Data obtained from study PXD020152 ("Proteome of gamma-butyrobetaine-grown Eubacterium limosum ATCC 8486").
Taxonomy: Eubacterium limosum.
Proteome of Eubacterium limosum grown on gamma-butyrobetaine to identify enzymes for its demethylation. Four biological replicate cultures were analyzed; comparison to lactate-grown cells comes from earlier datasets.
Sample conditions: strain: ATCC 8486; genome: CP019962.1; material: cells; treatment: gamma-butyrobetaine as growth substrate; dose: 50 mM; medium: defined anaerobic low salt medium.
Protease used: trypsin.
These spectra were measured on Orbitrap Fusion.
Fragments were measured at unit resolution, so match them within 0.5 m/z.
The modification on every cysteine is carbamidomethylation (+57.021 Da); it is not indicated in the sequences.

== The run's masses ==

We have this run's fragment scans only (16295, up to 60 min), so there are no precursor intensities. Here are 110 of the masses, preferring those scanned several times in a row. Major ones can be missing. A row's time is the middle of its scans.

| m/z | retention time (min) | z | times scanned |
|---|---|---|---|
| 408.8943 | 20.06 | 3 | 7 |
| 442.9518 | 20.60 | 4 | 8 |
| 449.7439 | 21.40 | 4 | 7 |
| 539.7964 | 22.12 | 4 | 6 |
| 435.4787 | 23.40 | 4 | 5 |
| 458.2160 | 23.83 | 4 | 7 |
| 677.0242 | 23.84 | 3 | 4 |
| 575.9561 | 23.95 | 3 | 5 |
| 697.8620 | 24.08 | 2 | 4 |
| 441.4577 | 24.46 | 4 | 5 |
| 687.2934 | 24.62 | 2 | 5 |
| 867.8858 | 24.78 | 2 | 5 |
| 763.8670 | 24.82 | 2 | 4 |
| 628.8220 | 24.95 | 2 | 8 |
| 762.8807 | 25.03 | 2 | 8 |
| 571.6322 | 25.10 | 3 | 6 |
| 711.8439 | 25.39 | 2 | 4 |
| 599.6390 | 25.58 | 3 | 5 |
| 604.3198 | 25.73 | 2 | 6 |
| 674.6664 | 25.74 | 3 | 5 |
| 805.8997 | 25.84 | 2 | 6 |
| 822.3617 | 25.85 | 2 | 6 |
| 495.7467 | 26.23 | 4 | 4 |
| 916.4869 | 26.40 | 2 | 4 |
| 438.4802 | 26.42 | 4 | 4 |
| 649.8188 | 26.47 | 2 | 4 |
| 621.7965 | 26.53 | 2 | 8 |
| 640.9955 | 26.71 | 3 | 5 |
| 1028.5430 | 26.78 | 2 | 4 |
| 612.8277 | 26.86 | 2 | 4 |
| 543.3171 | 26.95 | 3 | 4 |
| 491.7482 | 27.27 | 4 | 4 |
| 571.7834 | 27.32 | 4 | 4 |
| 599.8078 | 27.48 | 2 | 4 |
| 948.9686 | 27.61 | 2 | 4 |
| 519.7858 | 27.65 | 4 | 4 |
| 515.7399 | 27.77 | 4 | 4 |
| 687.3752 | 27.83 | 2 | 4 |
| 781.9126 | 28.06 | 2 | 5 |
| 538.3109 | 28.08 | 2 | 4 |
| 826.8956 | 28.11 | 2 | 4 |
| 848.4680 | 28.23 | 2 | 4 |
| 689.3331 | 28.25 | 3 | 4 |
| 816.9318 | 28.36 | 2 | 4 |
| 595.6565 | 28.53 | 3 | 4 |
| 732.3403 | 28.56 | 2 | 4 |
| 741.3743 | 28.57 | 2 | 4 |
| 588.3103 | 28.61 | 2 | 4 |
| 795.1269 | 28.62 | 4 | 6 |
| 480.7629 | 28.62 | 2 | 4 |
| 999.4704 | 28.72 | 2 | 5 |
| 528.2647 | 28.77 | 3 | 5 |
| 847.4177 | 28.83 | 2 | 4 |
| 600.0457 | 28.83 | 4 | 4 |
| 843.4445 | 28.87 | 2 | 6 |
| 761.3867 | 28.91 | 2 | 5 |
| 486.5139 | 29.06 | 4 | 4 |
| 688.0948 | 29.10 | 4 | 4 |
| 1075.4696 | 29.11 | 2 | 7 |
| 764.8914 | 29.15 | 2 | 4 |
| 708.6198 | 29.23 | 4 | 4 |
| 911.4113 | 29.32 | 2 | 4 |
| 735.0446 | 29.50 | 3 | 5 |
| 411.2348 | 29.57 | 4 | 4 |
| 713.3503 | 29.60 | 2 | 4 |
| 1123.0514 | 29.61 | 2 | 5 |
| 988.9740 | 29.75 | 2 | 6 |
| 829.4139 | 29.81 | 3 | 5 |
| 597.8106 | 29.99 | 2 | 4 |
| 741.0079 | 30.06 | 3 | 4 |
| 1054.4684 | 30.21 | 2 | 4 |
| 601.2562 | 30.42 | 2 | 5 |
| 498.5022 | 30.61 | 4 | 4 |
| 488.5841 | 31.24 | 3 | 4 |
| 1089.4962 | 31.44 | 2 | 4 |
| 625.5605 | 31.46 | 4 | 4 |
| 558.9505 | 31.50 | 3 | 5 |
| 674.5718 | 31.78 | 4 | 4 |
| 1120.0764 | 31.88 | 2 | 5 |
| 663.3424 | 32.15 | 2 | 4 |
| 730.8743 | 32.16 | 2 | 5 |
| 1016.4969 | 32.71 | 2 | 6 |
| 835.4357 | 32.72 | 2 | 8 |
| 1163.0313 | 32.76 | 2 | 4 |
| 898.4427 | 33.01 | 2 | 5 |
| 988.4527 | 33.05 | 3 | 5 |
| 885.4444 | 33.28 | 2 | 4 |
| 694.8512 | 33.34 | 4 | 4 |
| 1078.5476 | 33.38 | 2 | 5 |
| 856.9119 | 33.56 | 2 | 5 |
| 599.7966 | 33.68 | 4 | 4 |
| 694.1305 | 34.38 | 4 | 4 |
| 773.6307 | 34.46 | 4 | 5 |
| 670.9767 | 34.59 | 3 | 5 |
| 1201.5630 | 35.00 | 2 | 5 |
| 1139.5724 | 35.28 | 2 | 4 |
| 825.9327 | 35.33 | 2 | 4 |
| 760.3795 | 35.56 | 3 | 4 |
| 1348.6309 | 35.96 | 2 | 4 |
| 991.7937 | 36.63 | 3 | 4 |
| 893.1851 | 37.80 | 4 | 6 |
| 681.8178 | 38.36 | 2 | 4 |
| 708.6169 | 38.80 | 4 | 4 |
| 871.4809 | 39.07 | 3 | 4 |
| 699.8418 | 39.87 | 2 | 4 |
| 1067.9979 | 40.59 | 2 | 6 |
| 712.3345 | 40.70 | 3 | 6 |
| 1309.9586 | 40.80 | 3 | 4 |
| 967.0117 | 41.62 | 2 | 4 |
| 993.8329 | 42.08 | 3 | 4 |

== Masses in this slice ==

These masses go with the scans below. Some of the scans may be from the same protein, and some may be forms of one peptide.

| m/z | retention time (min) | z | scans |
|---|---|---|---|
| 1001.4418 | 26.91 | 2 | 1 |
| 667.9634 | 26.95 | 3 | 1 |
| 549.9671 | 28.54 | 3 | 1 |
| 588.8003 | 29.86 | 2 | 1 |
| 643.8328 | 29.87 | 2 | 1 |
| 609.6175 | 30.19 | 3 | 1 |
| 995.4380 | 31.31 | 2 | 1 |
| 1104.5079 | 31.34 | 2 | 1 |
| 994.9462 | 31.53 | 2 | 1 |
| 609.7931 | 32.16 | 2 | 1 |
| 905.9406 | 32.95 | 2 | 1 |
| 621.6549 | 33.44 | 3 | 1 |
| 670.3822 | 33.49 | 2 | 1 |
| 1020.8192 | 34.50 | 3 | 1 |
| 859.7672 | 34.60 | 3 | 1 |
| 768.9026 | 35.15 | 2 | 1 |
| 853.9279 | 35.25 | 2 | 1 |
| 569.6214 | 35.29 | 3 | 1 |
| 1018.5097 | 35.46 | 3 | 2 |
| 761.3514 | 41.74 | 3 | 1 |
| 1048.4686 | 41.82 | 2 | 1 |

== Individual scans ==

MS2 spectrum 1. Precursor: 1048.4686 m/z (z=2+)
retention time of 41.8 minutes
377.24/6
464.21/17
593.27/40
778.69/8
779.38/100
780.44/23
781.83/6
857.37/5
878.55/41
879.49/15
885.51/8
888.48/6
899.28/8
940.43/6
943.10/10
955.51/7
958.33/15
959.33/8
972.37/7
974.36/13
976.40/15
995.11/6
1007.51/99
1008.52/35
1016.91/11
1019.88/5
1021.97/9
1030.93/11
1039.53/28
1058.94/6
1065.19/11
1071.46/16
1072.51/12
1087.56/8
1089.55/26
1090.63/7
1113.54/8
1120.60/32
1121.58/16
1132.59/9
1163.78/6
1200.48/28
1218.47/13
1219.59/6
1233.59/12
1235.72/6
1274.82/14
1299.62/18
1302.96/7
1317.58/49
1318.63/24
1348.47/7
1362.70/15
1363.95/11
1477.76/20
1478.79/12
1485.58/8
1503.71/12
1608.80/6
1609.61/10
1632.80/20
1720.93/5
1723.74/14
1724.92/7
Assignment: GESVDMDELIEVWESAMR
Probability correct: 99%
Source protein: Phosphoribosylformylglycinamidine synthase (B2M23_13550, A0AAC9QVH2)
Annotation: y6 at 779.38, y8 at 1007.51, b12 at 1317.58, y7 at 878.55, y5 at 593.27, y8 iso1 at 1008.52, y9 at 1120.60, parent-H2O²⁺ at 1039.53, b11-H2O at 1200.48, b10 at 1089.55, b12 iso1 at 1318.63, y6 iso1 at 780.44, y12 at 1477.76, b14 at 1632.80, b12-H2O at 1299.62, y4 at 464.21, y9 iso1 at 1121.58, b10-H2O at 1071.46, y7 iso1 at 879.49, b9 at 976.40, b9-H2O at 958.33, y11 at 1362.70, y14 at 1723.74, b11 at 1218.47, y10 at 1233.59, b13 at 1503.71, b10-H2O iso1 at 1072.51, y12 iso1 at 1478.79, b9-H2O iso1 at 959.33, b10 iso1 at 1090.63, y16²⁺ at 955.51, y14 iso1 at 1724.92, b11 iso1 at 1219.59, y3 at 377.24, y13 at 1608.80, y17²⁺ at 1019.88

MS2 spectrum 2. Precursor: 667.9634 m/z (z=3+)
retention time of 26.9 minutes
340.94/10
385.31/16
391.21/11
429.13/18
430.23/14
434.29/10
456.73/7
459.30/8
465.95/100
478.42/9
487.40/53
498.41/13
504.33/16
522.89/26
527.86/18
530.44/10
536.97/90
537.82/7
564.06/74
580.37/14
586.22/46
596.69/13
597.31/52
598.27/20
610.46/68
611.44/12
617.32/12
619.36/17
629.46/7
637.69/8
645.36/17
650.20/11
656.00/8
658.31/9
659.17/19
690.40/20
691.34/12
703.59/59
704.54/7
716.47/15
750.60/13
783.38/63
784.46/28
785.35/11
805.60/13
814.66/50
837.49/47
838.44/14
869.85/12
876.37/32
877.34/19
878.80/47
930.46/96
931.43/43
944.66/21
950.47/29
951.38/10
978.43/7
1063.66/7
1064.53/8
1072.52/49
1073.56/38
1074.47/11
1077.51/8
Assignment: DMQEDKEPVFDAYDTAK
Probability correct: 99%
Source protein: Argininosuccinate lyase (argH, A0ABT5UMU2)
Annotation: y8²⁺ at 465.95, y8 at 930.46, b9²⁺ at 536.97, y10²⁺ at 564.06, b10²⁺ at 610.46, y7 at 783.38, b12²⁺ at 703.59, b8²⁺ at 487.40, y5 at 597.31, y14²⁺ at 814.66, b9 at 1072.52, y15²⁺ at 878.80, y15³⁺ at 586.22, y8 iso1 at 931.43, b9 iso1 at 1073.56, b7 at 876.37, y7 iso1 at 784.46, y5 iso1 at 598.27, b7 iso1 at 877.34, b9-H2O²⁺ at 527.86, b5 or y11-H2O²⁺ at 619.36, b4 at 504.33, y4 at 434.29, b8-H2O²⁺ at 478.42, y8-H2O²⁺ at 456.73

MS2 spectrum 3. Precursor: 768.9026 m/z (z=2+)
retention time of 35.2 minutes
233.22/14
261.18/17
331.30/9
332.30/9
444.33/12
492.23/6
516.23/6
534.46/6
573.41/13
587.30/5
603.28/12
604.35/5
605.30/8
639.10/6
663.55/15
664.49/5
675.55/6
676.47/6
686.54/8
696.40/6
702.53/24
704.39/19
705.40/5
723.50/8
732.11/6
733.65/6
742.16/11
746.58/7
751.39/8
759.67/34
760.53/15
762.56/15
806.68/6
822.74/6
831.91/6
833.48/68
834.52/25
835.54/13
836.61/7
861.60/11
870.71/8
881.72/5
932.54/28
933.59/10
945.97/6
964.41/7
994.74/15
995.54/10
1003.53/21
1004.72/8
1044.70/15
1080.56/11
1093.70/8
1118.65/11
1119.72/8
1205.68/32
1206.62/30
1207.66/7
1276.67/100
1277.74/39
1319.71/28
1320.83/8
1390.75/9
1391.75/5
Assignment: FIASDAVMEELIAK
Probability correct: 99%
Source protein: Phosphoribosylformylglycinamidine synthase (B2M23_13550, A0AAC9QVH2)
Annotation: y12 at 1276.67, y7 at 833.48, y12 iso1 at 1277.74, parent-H2O²⁺ at 759.67, y11 at 1205.68, b11 at 1206.62, b12 at 1319.71, y8 at 932.54, y7 iso1 at 834.52, y6 at 702.53, y9 at 1003.53, b7 at 704.39, b2 at 261.18, a2 at 233.22, y5 at 573.41, y11²⁺ at 603.28, y4 at 444.33, y10 at 1118.65, y8 iso1 at 933.59, b13 at 1390.75, b3 at 332.30, y3 at 331.30, b12 iso1 at 1320.83, y9 iso1 at 1004.72, y10 iso1 at 1119.72, b6 at 605.30, b10 at 1093.70, b9 at 964.41, b11 iso1 at 1207.66, b5 at 534.46, b5-H2O at 516.23, y12²⁺ at 639.10, b7 iso1 at 705.40, b6-H2O at 587.30, b13 iso1 at 1391.75

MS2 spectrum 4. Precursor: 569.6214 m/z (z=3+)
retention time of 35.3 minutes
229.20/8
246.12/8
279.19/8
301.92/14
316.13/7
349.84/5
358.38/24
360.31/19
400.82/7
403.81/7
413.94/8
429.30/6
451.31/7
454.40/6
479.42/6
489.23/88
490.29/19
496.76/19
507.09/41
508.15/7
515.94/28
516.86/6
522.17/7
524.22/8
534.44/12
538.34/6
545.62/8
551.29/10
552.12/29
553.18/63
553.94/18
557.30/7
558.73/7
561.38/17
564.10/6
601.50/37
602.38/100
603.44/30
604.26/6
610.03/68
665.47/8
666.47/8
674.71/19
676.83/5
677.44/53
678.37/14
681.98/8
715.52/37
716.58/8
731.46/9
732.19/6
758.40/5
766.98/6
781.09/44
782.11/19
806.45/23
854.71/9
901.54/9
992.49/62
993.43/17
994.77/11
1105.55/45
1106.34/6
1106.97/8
Assignment: YDVEGLEGELLENVK
Probability correct: 99%
Source protein: Phosphoribosylformylglycinamidine synthase (B2M23_13550, A0AAC9QVH2)
Annotation: y5 at 602.38, y4 at 489.23, b11²⁺ at 610.03, b10²⁺ at 553.18, b9 at 992.49, b6 at 677.44, b10 at 1105.55, b14²⁺ at 781.09, y6 at 715.52, y5 iso1 at 603.44, y9²⁺ at 515.94, y6²⁺ at 358.38, b7 at 806.45, y3 at 360.31, b12²⁺ at 674.71, y4 iso1 at 490.29, b9²⁺ at 496.76, b9 iso1 at 993.43, y5²⁺ at 301.92, b6 iso1 at 678.37, b13²⁺ at 731.46, y8 at 901.54, y7-H2O²⁺ at 413.94, y6 iso1 at 716.58, y12²⁺ or b12-H2O²⁺ at 665.47, b2 at 279.19, y2 at 246.12, y2-NH3 at 229.20, y8²⁺ at 451.31, b7²⁺ at 403.81

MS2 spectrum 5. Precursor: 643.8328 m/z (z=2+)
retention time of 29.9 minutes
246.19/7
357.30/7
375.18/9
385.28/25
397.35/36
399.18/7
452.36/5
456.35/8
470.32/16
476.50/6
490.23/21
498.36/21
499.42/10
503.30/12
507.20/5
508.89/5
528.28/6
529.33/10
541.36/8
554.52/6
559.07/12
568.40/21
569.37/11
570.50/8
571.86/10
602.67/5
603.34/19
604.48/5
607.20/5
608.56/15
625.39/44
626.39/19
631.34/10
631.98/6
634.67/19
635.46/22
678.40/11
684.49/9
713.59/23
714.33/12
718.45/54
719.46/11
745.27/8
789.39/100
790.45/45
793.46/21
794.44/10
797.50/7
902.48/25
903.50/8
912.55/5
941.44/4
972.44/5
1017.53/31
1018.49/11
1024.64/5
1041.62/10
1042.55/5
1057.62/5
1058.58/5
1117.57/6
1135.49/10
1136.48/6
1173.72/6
Assignment: IGVDIADIDEAR
Probability correct: 99%
Source protein: Phosphoribosylformylglycinamidine synthase (B2M23_13550, A0AAC9QVH2)
Annotation: y7 at 789.39, y6 at 718.45, y7 iso1 at 790.45, y9 at 1017.53, b4 at 385.28, y8 at 902.48, y4 at 490.23, b5 at 498.36, parent-H2O²⁺ at 634.67, y5 at 603.34, a5 at 470.32, y10²⁺ at 559.07, b6 at 569.37, y9 iso1 at 1018.49, y6 iso1 at 719.46, b10 at 1041.62, y3 at 375.18, b7 at 684.49, y8 iso1 at 903.50, a6 at 541.36, b8 at 797.50, y2 at 246.19, y11 at 1173.72, b9 at 912.55, b10 iso1 at 1042.55, y5 iso1 at 604.48

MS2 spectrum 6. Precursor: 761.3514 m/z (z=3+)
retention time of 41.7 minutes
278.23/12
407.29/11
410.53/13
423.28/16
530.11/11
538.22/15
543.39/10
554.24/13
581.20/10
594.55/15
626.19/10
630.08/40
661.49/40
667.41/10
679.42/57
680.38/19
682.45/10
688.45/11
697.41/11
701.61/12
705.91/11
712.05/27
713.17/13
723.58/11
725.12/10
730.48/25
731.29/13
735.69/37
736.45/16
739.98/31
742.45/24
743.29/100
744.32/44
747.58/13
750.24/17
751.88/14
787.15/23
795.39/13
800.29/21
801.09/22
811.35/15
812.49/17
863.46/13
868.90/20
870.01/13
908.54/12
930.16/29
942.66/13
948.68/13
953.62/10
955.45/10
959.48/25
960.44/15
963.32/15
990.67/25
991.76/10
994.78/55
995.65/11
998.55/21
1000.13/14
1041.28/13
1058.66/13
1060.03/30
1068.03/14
Assignment: unidentified

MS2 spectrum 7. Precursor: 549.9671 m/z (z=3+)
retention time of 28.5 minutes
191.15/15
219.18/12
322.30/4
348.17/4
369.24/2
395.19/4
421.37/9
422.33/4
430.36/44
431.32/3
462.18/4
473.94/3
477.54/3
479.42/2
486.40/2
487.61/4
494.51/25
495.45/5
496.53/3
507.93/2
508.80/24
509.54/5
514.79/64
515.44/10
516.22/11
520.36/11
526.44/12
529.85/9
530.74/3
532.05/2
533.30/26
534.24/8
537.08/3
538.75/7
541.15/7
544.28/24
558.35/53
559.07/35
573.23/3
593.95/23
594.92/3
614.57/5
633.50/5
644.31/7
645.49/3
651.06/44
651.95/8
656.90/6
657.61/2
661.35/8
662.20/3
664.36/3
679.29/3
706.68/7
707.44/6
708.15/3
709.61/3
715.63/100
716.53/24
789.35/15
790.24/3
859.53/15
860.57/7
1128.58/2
Assignment: AFENAGAKPEIVVFR
Probability correct: 99%
Source protein: Phosphoribosylformylglycinamidine synthase (B2M23_13550, A0AAC9QVH2)
Annotation: y13²⁺ at 715.63, y10²⁺ at 558.35, y12²⁺ at 651.06, y7²⁺ at 430.36, b5 at 533.30, y8²⁺ at 494.51, parent-H2O³⁺ at 544.28, y11²⁺ at 593.95, y7 at 859.53, a2 at 191.15, b8 at 789.35, b2 at 219.18, y14³⁺ at 526.44, y4 at 520.36, b5-NH3 at 516.22, y3 at 421.37, y9²⁺ at 529.85, b7 at 661.35, b5 iso1 at 534.24, b7-NH3 at 644.31, y7 iso1 at 860.57, y5 at 633.50, b12²⁺ at 614.57, b3 at 348.17, b8²⁺ at 395.19, b4 at 462.18, b7-NH3 iso1 at 645.49, b6-NH3 at 573.23, b8 iso1 at 790.24, b7 iso1 at 662.20, b11 at 1128.58

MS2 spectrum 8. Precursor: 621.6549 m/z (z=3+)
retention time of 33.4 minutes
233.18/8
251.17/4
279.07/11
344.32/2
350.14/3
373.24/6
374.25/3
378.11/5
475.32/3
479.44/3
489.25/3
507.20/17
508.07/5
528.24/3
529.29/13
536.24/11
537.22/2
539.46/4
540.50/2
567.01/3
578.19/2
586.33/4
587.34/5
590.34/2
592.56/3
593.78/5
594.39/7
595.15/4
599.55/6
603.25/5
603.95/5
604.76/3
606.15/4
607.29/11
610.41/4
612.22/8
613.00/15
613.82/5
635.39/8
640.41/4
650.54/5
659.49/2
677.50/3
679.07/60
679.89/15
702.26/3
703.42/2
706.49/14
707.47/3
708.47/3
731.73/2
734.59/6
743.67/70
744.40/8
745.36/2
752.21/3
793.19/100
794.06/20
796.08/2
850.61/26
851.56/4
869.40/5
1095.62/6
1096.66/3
Against scan 4, this peptide measures about 156.10 Da heavier. Shared peaks include scan 4's b2 and b6. Shifted by that mass, divided by the ion's charge: that scan's y9²⁺ to 593.78 (y10²⁺ here).
Assignment: YDVEGLEGELLENVKR
Probability correct: 90%
Source protein: Phosphoribosylformylglycinamidine synthase (B2M23_13550, A0AAC9QVH2)
Annotation: y14²⁺ at 793.19, y13²⁺ at 743.67, y12²⁺ at 679.07, y15²⁺ at 850.61, b4 at 507.20, y9²⁺ or y14³⁺ at 529.29, a5 at 536.24, b2 at 279.07, y11²⁺ at 650.54, y10²⁺ at 593.78, b3 at 378.11, b4 iso1 at 508.07, a2 at 251.17, b6 at 677.50, b4-H2O at 489.25, a3 at 350.14

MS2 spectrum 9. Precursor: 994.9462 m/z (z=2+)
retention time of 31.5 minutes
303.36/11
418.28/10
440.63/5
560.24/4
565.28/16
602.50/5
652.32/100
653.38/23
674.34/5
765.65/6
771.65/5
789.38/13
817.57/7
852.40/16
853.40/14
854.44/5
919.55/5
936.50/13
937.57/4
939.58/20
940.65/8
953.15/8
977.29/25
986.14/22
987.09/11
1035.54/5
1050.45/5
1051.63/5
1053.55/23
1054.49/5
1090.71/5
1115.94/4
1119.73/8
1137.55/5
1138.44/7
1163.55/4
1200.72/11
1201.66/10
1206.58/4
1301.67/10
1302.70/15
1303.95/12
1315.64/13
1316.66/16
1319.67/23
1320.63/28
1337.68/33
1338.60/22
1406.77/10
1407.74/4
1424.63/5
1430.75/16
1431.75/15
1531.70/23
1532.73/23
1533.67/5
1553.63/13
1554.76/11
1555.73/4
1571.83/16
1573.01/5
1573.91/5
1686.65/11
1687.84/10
Assignment: GTDALTDDFNSSISFDQR
Probability correct: 99%
Source protein: Argininosuccinate lyase (argH, A0ABT5UMU2)
Annotation: y5 at 652.32, b13 at 1337.68, b13-NH3 at 1320.63, y5 iso1 at 653.38, y13 iso1 at 1532.73, y13 at 1531.70, b13-H2O at 1319.67, y9 at 1053.55, b13 iso1 at 1338.60, parent-H2O²⁺ at 986.14, y8 at 939.58, y12 at 1430.75, b15 at 1571.83, y7 at 852.40, y4 at 565.28, y12 iso1 at 1431.75, b8 at 789.38, b15-H2O at 1553.63, b9 at 936.50, y11 at 1315.64, y2 at 303.36, b16 at 1686.65, y10 at 1200.72, y3 at 418.28, y10 iso1 at 1201.66, b16 iso1 at 1687.84, y8 iso1 at 940.65, b11 at 1137.55, y9-H2O at 1035.54, b15 iso1 at 1573.01, b10 at 1050.45, b14 at 1424.63, b7 at 674.34, y9 iso1 at 1054.49, b12-H2O at 1206.58, b9 iso1 at 937.57

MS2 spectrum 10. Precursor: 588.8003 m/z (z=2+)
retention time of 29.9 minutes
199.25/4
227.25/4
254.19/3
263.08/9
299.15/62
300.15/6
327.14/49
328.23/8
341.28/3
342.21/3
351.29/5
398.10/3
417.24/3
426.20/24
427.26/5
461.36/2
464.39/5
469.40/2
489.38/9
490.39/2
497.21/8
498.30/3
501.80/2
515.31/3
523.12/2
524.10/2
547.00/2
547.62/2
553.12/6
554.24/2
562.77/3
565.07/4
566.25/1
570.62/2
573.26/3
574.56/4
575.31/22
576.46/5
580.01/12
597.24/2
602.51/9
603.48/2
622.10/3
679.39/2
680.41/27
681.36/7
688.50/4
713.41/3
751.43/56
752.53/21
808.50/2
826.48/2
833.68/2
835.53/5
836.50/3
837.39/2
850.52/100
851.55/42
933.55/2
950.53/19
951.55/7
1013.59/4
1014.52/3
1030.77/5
Assignment: YYVASELGFK
Probability correct: 99%
Source protein: Argininosuccinate lyase (argH, A0ABT5UMU2)
Annotation: y8 at 850.52, a2 at 299.15, y7 at 751.43, b2 at 327.14, y8 iso1 at 851.55, y6 at 680.41, b3 at 426.20, y5-H2O at 575.31, y7 iso1 at 752.53, parent-H2O²⁺ at 580.01, b4 at 497.21, y6 iso1 at 681.36, b3 iso1 at 427.26, y3 at 351.29, y4 at 464.39, y5-H2O iso1 at 576.46, y9 at 1013.59, y9 iso1 at 1014.52, b4 iso1 at 498.30, b6 at 713.41, b7-H2O at 808.50, b7 at 826.48

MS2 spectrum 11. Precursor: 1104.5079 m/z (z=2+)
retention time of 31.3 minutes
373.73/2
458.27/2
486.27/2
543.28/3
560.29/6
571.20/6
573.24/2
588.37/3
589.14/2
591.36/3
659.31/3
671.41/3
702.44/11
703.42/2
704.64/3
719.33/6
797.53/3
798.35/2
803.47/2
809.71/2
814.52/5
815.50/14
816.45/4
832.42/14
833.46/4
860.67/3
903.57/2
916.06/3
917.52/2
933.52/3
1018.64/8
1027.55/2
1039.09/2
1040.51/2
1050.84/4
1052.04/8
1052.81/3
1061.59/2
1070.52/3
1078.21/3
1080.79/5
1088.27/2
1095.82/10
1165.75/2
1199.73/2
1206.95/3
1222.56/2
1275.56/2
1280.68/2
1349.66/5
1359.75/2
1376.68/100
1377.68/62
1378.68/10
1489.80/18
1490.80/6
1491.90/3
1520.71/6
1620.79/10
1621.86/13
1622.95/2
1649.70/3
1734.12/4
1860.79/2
Assignment: QSQMIMIPGGFSAGDQPDGSGK
Probability correct: 99%
Source protein: Phosphoribosylformylglycinamidine synthase (B2M23_13550, A0AAC9QVH2)
Annotation: y15 at 1376.68, y15 iso1 at 1377.68, y16 at 1489.80, b7-NH3 at 815.50, b7 at 832.42, b6-NH3 at 702.44, y17 at 1620.79, parent-H2O²⁺ at 1095.82, y11 at 1018.64, b15 at 1520.71, b5-NH3 at 571.20, y16 iso1 at 1490.80, b6 at 719.33, b7-H2O at 814.52, b7-NH3 iso1 at 816.45, b7 iso1 at 833.46, y7-NH3 at 671.41, b5 at 588.37, y6-NH3 at 543.28, b4-NH3 at 458.27, y8 at 803.47, b6-NH3 iso1 at 703.42, b18 at 1860.79

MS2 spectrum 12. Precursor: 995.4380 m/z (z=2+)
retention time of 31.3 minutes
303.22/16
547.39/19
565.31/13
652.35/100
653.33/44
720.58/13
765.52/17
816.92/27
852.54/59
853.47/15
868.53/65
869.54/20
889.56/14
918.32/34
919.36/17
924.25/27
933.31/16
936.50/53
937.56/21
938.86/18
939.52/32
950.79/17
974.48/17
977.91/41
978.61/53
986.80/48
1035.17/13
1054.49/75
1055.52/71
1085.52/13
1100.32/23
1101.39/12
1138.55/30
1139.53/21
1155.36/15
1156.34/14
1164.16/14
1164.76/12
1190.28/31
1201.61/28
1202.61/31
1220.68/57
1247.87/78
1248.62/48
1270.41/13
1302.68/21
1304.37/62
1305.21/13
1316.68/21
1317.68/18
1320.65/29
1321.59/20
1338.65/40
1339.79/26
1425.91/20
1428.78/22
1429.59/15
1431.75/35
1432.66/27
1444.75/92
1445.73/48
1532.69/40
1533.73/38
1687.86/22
Compared with scan 9, the neutral mass is about 0.98 Da heavier. Shared peaks include that scan's b9, y2, y4, y5, y7 and y8.
Assignment: GTDALTDDFN(+0.98)SSISFDQR
Probability correct: 99%
Source protein: Argininosuccinate lyase (argH, A0ABT5UMU2)
Annotation: y5 at 652.35, y9 at 1054.49, y7 at 852.54, b9 at 936.50, parent-H2O²⁺ at 986.80, y5 iso1 at 653.33, y13 at 1532.69, b13 at 1338.65, y13 iso1 at 1533.73, y12 at 1431.75, y8 at 939.52, b11 at 1138.55, b13-H2O at 1320.65, y10 at 1201.61, y12 iso1 at 1432.66, b13 iso1 at 1339.79, b16 at 1687.86, b11 iso1 at 1139.53, b9 iso1 at 937.56, y11 at 1316.68, y4-H2O at 547.39, y11 iso1 at 1317.68, y6 at 765.52, y2 at 303.22, y7 iso1 at 853.47, y4 at 565.31

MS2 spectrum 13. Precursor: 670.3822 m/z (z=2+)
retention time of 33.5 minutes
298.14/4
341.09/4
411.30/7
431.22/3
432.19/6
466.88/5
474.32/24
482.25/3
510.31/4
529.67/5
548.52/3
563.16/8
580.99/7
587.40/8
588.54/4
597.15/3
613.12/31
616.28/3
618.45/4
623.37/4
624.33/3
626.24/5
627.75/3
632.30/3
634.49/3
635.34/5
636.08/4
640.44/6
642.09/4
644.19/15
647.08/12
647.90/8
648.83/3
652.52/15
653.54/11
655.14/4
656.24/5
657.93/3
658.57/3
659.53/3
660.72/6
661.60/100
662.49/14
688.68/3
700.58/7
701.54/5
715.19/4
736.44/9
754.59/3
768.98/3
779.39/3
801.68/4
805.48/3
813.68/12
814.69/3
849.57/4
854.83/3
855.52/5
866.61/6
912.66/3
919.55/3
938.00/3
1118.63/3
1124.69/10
Assignment: QSPDVILLGELR
Probability correct: 99%
Source protein: Type IV pili twitching motility protein PilT (B2M23_01635, A0AAC9QRI5)
Annotation: parent-H2O²⁺ at 661.60, y4 at 474.32, y7 at 813.68, y10 at 1124.69, b7-NH3 at 736.44, y10²⁺ at 563.16, y5 at 587.40, b4-NH3 at 411.30, y6 at 700.58, b6 at 640.44, b8 at 866.61, b5-NH3 at 510.31, b8-NH3 at 849.57, b6-NH3 at 623.37, y5 iso1 at 588.54, y7 iso1 at 814.69, y8 at 912.66

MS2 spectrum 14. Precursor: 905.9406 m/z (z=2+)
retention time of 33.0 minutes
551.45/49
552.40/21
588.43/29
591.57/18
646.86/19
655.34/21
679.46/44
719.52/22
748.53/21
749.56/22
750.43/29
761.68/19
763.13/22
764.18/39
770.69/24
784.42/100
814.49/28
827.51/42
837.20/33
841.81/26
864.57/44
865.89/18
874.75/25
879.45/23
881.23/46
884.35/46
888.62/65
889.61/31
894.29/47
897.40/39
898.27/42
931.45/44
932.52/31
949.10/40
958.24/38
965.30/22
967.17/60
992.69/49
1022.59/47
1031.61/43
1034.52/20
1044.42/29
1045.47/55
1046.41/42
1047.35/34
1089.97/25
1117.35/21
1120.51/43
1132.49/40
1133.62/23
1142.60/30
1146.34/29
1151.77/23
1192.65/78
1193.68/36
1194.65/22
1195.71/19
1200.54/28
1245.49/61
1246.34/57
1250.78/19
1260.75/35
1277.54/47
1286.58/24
Assignment: AGFNTEAQELAQTFQR
Probability correct: 90%
Source protein: Phosphoribosylformylglycinamidine synthase (B2M23_13550, A0AAC9QVH2)
Annotation: y8 at 992.69, y4 at 551.45, y5 at 679.46, y9 at 1120.51, b11 at 1132.49, parent-H2O²⁺ at 897.40, b12 at 1260.75, y6 at 750.43, b11 iso1 at 1133.62, y4 iso1 at 552.40

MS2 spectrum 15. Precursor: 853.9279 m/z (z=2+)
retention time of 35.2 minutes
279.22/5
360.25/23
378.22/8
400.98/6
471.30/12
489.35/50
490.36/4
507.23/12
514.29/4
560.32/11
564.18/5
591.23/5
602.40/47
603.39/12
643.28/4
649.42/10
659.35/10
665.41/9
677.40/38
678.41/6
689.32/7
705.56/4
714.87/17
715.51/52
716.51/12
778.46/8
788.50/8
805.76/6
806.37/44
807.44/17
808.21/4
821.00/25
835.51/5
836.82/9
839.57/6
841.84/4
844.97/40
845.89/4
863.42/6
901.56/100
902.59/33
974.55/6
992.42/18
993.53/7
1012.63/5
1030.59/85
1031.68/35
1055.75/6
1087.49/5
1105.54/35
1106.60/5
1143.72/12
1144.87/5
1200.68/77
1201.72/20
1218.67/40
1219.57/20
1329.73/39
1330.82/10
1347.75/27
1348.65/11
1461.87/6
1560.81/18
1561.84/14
The same neutral mass as scan 4, at another charge and at about the same time. Recurring here: that scan's b6, b7, b9, b10, y4, y5, y6 and y8.
Assignment: YDVEGLEGELLENVK
Probability correct: 99%
Source protein: Phosphoribosylformylglycinamidine synthase (B2M23_13550, A0AAC9QVH2)
Annotation: y8 at 901.56, y9 at 1030.59, y11 at 1200.68, y6 at 715.51, y4 at 489.35, y5 at 602.40, b7 at 806.37, parent-H2O²⁺ at 844.97, b11 at 1218.67, y12 at 1329.73, b6 at 677.40, y9 iso1 at 1031.68, b10 at 1105.54, y8 iso1 at 902.59, b12 at 1347.75, y3 or b3-H2O at 360.25, b11 iso1 at 1219.57, y11 iso1 at 1201.72, b9 at 992.42, b14 at 1560.81, b7 iso1 at 807.44, y13²⁺ at 714.87, b14 iso1 at 1561.84, y10 at 1143.72, y4-H2O at 471.30, b4 at 507.23, y5 iso1 at 603.39, y6 iso1 at 716.51, b12 iso1 at 1348.65, a6 at 649.42, y12 iso1 at 1330.82, b6-H2O at 659.35, y12²⁺ at 665.41, b7-H2O at 788.50, a7 at 778.46, b3 at 378.22, b9 iso1 at 993.53, b6 iso1 at 678.41, b8 at 863.42, b13 at 1461.87, b9-H2O at 974.55, b10-H2O at 1087.49, b5 at 564.18, a8 at 835.51, y9-H2O at 1012.63, b10 iso1 at 1106.60, b2 at 279.22, y10 iso1 at 1144.87, y4 iso1 at 490.36

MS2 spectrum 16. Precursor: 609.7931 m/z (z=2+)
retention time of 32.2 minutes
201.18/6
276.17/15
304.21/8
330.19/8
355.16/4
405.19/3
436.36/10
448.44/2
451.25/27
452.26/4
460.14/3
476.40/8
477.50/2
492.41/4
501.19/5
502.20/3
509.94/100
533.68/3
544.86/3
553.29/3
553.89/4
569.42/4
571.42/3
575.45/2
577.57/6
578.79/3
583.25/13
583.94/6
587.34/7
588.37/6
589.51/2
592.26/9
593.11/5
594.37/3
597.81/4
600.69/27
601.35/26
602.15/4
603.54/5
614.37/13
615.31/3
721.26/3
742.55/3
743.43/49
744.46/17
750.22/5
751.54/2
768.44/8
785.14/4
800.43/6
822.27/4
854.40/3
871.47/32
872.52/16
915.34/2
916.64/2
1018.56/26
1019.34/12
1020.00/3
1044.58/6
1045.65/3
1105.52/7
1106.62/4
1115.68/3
Assignment: LSFQEYFER
Probability correct: 99%
Source protein: Phosphoribosylformylglycinamidine synthase (B2M23_13550, A0AAC9QVH2)
Annotation: y7²⁺ at 509.94, y5 at 743.43, y6 at 871.47, y3 at 451.25, parent-H2O²⁺ at 600.69, y7 at 1018.56, y5 iso1 at 744.46, y6 iso1 at 872.52, y4 at 614.37, y6²⁺ at 436.36, b3-H2O at 330.19, b4 at 476.40, b6 at 768.44, y2 at 304.21, b5-H2O at 587.34, y8 at 1105.52, b8 at 1044.58, b2 at 201.18, y3 iso1 at 452.26, y8 iso1 at 1106.62, b8 iso1 at 1045.65, y4 iso1 at 615.31, y6-NH3 at 854.40, y8²⁺ at 553.29, b4 iso1 at 477.50

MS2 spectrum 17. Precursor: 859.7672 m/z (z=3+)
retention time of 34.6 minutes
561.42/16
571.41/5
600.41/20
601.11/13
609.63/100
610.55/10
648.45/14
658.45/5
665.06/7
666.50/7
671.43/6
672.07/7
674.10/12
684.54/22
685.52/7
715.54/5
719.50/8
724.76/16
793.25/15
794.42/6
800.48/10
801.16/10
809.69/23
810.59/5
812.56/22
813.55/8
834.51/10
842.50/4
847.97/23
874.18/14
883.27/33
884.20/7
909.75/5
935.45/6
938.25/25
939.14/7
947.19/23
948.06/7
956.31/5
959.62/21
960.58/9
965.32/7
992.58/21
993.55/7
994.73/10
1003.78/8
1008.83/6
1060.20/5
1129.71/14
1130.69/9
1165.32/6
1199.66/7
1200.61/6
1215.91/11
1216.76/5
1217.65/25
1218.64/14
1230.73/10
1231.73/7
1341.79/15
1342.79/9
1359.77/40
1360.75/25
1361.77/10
Assignment: no reliable match

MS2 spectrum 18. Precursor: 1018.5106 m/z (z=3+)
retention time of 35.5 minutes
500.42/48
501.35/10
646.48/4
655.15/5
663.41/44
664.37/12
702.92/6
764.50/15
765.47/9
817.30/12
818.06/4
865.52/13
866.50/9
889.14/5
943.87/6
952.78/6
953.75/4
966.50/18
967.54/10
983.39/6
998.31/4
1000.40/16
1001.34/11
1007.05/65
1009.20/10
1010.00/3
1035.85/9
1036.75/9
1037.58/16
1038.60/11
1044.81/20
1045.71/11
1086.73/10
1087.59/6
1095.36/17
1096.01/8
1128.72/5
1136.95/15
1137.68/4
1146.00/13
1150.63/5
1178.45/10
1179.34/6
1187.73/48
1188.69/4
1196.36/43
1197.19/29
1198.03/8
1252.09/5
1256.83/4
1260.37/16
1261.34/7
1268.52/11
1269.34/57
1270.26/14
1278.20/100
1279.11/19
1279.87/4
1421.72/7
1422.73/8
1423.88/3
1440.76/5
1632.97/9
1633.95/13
Assignment: RLDQVYDMADTLPLGSGALATTTYPLDR
Probability correct: 90%
Source protein: Argininosuccinate lyase (argH, A0ABT5UMU2)
Annotation: y4 at 500.42, y5 at 663.41, b23²⁺ at 1196.36, b20²⁺ at 1044.81, y8 at 966.50, b21²⁺ at 1095.36, y9 at 1037.58, y6 at 764.50, b22²⁺ at 1146.00, y7 at 865.52, y16²⁺ at 817.30, y5 iso1 at 664.37, y9 iso1 at 1038.60, b19²⁺ at 1009.20, y8 iso1 at 967.54, y4 iso1 at 501.35, y16 at 1632.97, y7 iso1 at 866.50, y6 iso1 at 765.47, y14 at 1422.73, b12 at 1421.72, b18²⁺ at 952.78, y10 at 1150.63, y14 iso1 at 1423.88

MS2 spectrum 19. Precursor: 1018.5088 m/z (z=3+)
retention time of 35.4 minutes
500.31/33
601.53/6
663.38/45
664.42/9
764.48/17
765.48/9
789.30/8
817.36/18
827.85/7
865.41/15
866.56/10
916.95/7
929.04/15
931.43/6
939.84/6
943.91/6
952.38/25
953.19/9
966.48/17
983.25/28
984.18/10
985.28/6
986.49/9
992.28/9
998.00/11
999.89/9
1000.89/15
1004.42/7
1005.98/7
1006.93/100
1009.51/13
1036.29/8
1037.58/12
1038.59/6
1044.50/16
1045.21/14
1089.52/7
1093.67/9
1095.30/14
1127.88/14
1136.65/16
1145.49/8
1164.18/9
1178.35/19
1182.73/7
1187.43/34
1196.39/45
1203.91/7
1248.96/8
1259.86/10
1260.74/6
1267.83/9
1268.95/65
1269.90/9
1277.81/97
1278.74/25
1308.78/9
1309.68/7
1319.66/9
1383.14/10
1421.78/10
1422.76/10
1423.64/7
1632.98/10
Same precursor as scan 18 and at about the same time. Shared peaks include scan 18's y4, y5, y6, y7, y8, y9, y16 and y16²⁺.
Assignment: RLDQVYDMADTLPLGSGALATTTYPLDR
Probability correct: 90%
Source protein: Argininosuccinate lyase (argH, A0ABT5UMU2)
Annotation: b24²⁺ at 1277.81, b24-H2O²⁺ at 1268.95, y5 at 663.38, b23²⁺ at 1196.39, y4 at 500.31, b18²⁺ at 952.38, y12 at 1278.74, y16²⁺ at 817.36, y6 at 764.48, y8 at 966.48, b22-H2O²⁺ at 1136.65, b20²⁺ at 1044.50, y7 at 865.41, b21²⁺ at 1095.30, b19²⁺ at 1009.51, y9 at 1037.58, y16 at 1632.98, y7 iso1 at 866.56, b26²⁺ at 1383.14, b12 at 1421.78, y5 iso1 at 664.42, y6 iso1 at 765.48, b22²⁺ at 1145.49, b17²⁺ at 916.95, b8-NH3 at 1004.42, y9 iso1 at 1038.59

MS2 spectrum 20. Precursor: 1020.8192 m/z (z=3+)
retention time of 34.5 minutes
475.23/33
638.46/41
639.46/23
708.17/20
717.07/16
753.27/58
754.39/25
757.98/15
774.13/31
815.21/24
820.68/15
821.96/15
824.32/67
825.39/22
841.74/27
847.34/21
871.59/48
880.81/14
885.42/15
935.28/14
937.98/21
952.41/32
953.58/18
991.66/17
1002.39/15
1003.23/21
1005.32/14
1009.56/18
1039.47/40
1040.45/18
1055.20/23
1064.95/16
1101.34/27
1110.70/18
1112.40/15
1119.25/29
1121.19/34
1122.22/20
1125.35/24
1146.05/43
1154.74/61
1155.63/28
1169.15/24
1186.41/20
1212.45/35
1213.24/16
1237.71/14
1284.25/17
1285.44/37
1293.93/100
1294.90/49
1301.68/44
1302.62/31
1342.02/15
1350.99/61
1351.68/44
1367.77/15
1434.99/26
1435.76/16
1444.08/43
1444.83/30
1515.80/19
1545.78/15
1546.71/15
Assignment: GAVLCYGVPEKEEITIDFSQADYNWR
Probability correct: 99%
Source protein: Sorbitol dehydrogenase (B2M23_05465, A0AAC9W2J0)
Annotation: b23²⁺ at 1293.93, y6 at 824.32, b21²⁺ at 1154.74, b24²⁺ at 1350.99, y5 at 753.27, b16-H2O²⁺ at 871.59, y10 at 1301.68, b25²⁺ at 1444.08, y4 at 638.46, y8 at 1039.47, b22²⁺ at 1212.45, y18²⁺ at 1121.19, y3 at 475.23, y7 at 952.41, y10 iso1 at 1302.62, b20²⁺ at 1119.25, y5 iso1 at 754.39, y13²⁺ or b15-H2O²⁺ at 815.21, b19²⁺ at 1055.20, y6 iso1 at 825.39, b17²⁺ at 937.98, y9 at 1186.41, y12 at 1515.80, y7 iso1 at 953.58, y8 iso1 at 1040.45, b13²⁺ at 717.07, b14 iso1 at 1546.71, b14 at 1545.78, b16²⁺ at 880.81

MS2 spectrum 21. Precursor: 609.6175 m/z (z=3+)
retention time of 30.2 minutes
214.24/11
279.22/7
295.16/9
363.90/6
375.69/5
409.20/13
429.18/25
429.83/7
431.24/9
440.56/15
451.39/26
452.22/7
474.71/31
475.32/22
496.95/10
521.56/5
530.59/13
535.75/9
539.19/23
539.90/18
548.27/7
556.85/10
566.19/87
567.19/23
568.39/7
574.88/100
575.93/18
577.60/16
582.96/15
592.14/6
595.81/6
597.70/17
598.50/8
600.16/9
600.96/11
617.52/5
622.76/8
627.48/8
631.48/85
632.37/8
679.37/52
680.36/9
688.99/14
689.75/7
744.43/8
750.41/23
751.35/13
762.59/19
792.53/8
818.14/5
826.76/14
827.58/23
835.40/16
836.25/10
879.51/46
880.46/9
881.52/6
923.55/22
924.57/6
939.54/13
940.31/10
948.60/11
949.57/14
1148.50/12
Assignment: HTTFSTCIEAIDFER
Probability correct: 50%
Could also be: HTTFSTCLEAIDFER (50%)
Source protein: Phosphoribosylformylglycinamidine synthase (B2M23_13550, A0AAC9QVH2)
Annotation (best match): b10²⁺ at 574.88, y4 at 566.19, b11²⁺ at 631.48, y5 at 679.37, y7 at 879.51, b8²⁺ at 474.71, y3 at 451.39, y6 at 750.41, b9²⁺ at 539.19, y4 iso1 at 567.19, b13²⁺ at 762.59, b7 at 835.40, y7²⁺ at 440.56, b12²⁺ at 688.99, b14²⁺ at 826.76, y6 iso1 at 751.35, b7-H2O²⁺ at 409.20, b10 at 1148.50, b8 at 948.60, b7 iso1 at 836.25, y8²⁺ at 496.95, y7-H2O²⁺ at 431.24, y5 iso1 at 680.36, y7 iso1 at 880.46, y12²⁺ at 744.43, y10²⁺ at 627.48, y3 iso1 at 452.22, y4-H2O at 548.27, y6²⁺ at 375.69, b14-H2O²⁺ at 818.14

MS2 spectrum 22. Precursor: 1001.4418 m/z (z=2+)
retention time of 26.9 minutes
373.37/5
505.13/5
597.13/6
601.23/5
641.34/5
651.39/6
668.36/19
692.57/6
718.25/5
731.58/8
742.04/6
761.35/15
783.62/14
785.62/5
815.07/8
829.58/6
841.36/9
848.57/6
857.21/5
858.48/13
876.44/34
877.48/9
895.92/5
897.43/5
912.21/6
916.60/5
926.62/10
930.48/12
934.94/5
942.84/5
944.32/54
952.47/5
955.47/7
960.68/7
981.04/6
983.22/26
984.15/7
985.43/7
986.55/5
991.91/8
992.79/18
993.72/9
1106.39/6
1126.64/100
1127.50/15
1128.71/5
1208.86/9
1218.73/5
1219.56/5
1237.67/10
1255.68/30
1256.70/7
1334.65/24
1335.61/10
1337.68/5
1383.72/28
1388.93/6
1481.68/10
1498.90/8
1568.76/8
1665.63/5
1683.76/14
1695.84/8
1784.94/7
Same neutral mass as scan 2, in a different charge state and at about the same time. Recurring here: scan 2's b7, y7 and y8.
Assignment: DMQEDKEPVFDAYDTAK
Probability correct: 99%
Source protein: Argininosuccinate lyase (argH, A0ABT5UMU2)
Annotation: y10 at 1126.64, y16²⁺ at 944.32, b7 at 876.44, y11 at 1255.68, y12 at 1383.72, b11 at 1334.65, y6 at 668.36, parent-H2O²⁺ at 992.79, y10 iso1 at 1127.50, y7 at 783.62, b14 at 1683.76, b7-H2O at 858.48, y8 at 930.48, y13-NH3 at 1481.68, y11-H2O at 1237.67, b11 iso1 at 1335.61, b7 iso1 at 877.48, y13 at 1498.90, b13 at 1568.76, b8-H2O at 955.47, b15 at 1784.94, y11 iso1 at 1256.70, y12²⁺ at 692.57, y6-NH3 at 651.39, a7 at 848.57, b5-H2O at 601.23, b14-H2O at 1665.63

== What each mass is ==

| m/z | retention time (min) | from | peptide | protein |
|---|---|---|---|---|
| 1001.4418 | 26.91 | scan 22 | DMQEDKEPVFDAYDTAK | argH |
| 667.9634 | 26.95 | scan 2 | DMQEDKEPVFDAYDTAK | argH |
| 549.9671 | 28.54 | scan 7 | AFENAGAKPEIVVFR | Phosphoribosylformylglycinamidine synthase (A0AAC9QVH2) |
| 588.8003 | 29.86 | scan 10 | YYVASELGFK | argH |
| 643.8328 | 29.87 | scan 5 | IGVDIADIDEAR | Phosphoribosylformylglycinamidine synthase (A0AAC9QVH2) |
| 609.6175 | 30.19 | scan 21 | HTTFSTCIEAIDFER (I or L uncertain) | Phosphoribosylformylglycinamidine synthase (A0AAC9QVH2) |
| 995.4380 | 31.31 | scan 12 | GTDALTDDFN(+0.98)SSISFDQR | argH |
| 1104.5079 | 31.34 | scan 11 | QSQMIMIPGGFSAGDQPDGSGK | Phosphoribosylformylglycinamidine synthase (A0AAC9QVH2) |
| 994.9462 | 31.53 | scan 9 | GTDALTDDFNSSISFDQR | argH |
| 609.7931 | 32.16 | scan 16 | LSFQEYFER | Phosphoribosylformylglycinamidine synthase (A0AAC9QVH2) |
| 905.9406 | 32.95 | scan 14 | AGFNTEAQELAQTFQR | Phosphoribosylformylglycinamidine synthase (A0AAC9QVH2) |
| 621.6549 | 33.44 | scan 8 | YDVEGLEGELLENVKR | Phosphoribosylformylglycinamidine synthase (A0AAC9QVH2) |
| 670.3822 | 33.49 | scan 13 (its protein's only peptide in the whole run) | QSPDVILLGELR | Type IV pili twitching motility protein PilT (A0AAC9QRI5) (rests on one peptide) |
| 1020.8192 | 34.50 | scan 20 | GAVLCYGVPEKEEITIDFSQADYNWR | Sorbitol dehydrogenase (A0AAC9W2J0) |
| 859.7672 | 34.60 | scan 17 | unassigned | - |
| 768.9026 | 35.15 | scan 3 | FIASDAVMEELIAK | Phosphoribosylformylglycinamidine synthase (A0AAC9QVH2) |
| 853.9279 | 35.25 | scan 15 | YDVEGLEGELLENVK | Phosphoribosylformylglycinamidine synthase (A0AAC9QVH2) |
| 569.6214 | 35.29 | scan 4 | YDVEGLEGELLENVK | Phosphoribosylformylglycinamidine synthase (A0AAC9QVH2) |
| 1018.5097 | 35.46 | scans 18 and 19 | RLDQVYDMADTLPLGSGALATTTYPLDR | argH |
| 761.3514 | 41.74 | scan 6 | unassigned | - |
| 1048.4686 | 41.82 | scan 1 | GESVDMDELIEVWESAMR | Phosphoribosylformylglycinamidine synthase (A0AAC9QVH2) |

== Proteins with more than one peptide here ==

- Scans 1, 3, 4, 5, 7, 8, 11, 14, 15, 16 and 21: 10 peptides of Phosphoribosylformylglycinamidine synthase (B2M23_13550, A0AAC9QVH2). These scans cover residues 11-26, 42-57, 226-240, 737-745, 877-888, 924-941, 993-1007, 1027-1048 and 1150-1163 of its 1237 residues.
- Scans 2, 9, 10, 12, 18, 19 and 22: 4 peptides of Argininosuccinate lyase (argH, A0ABT5UMU2). These scans cover residues 12-29, 182-219 and 320-336 of its 459 residues.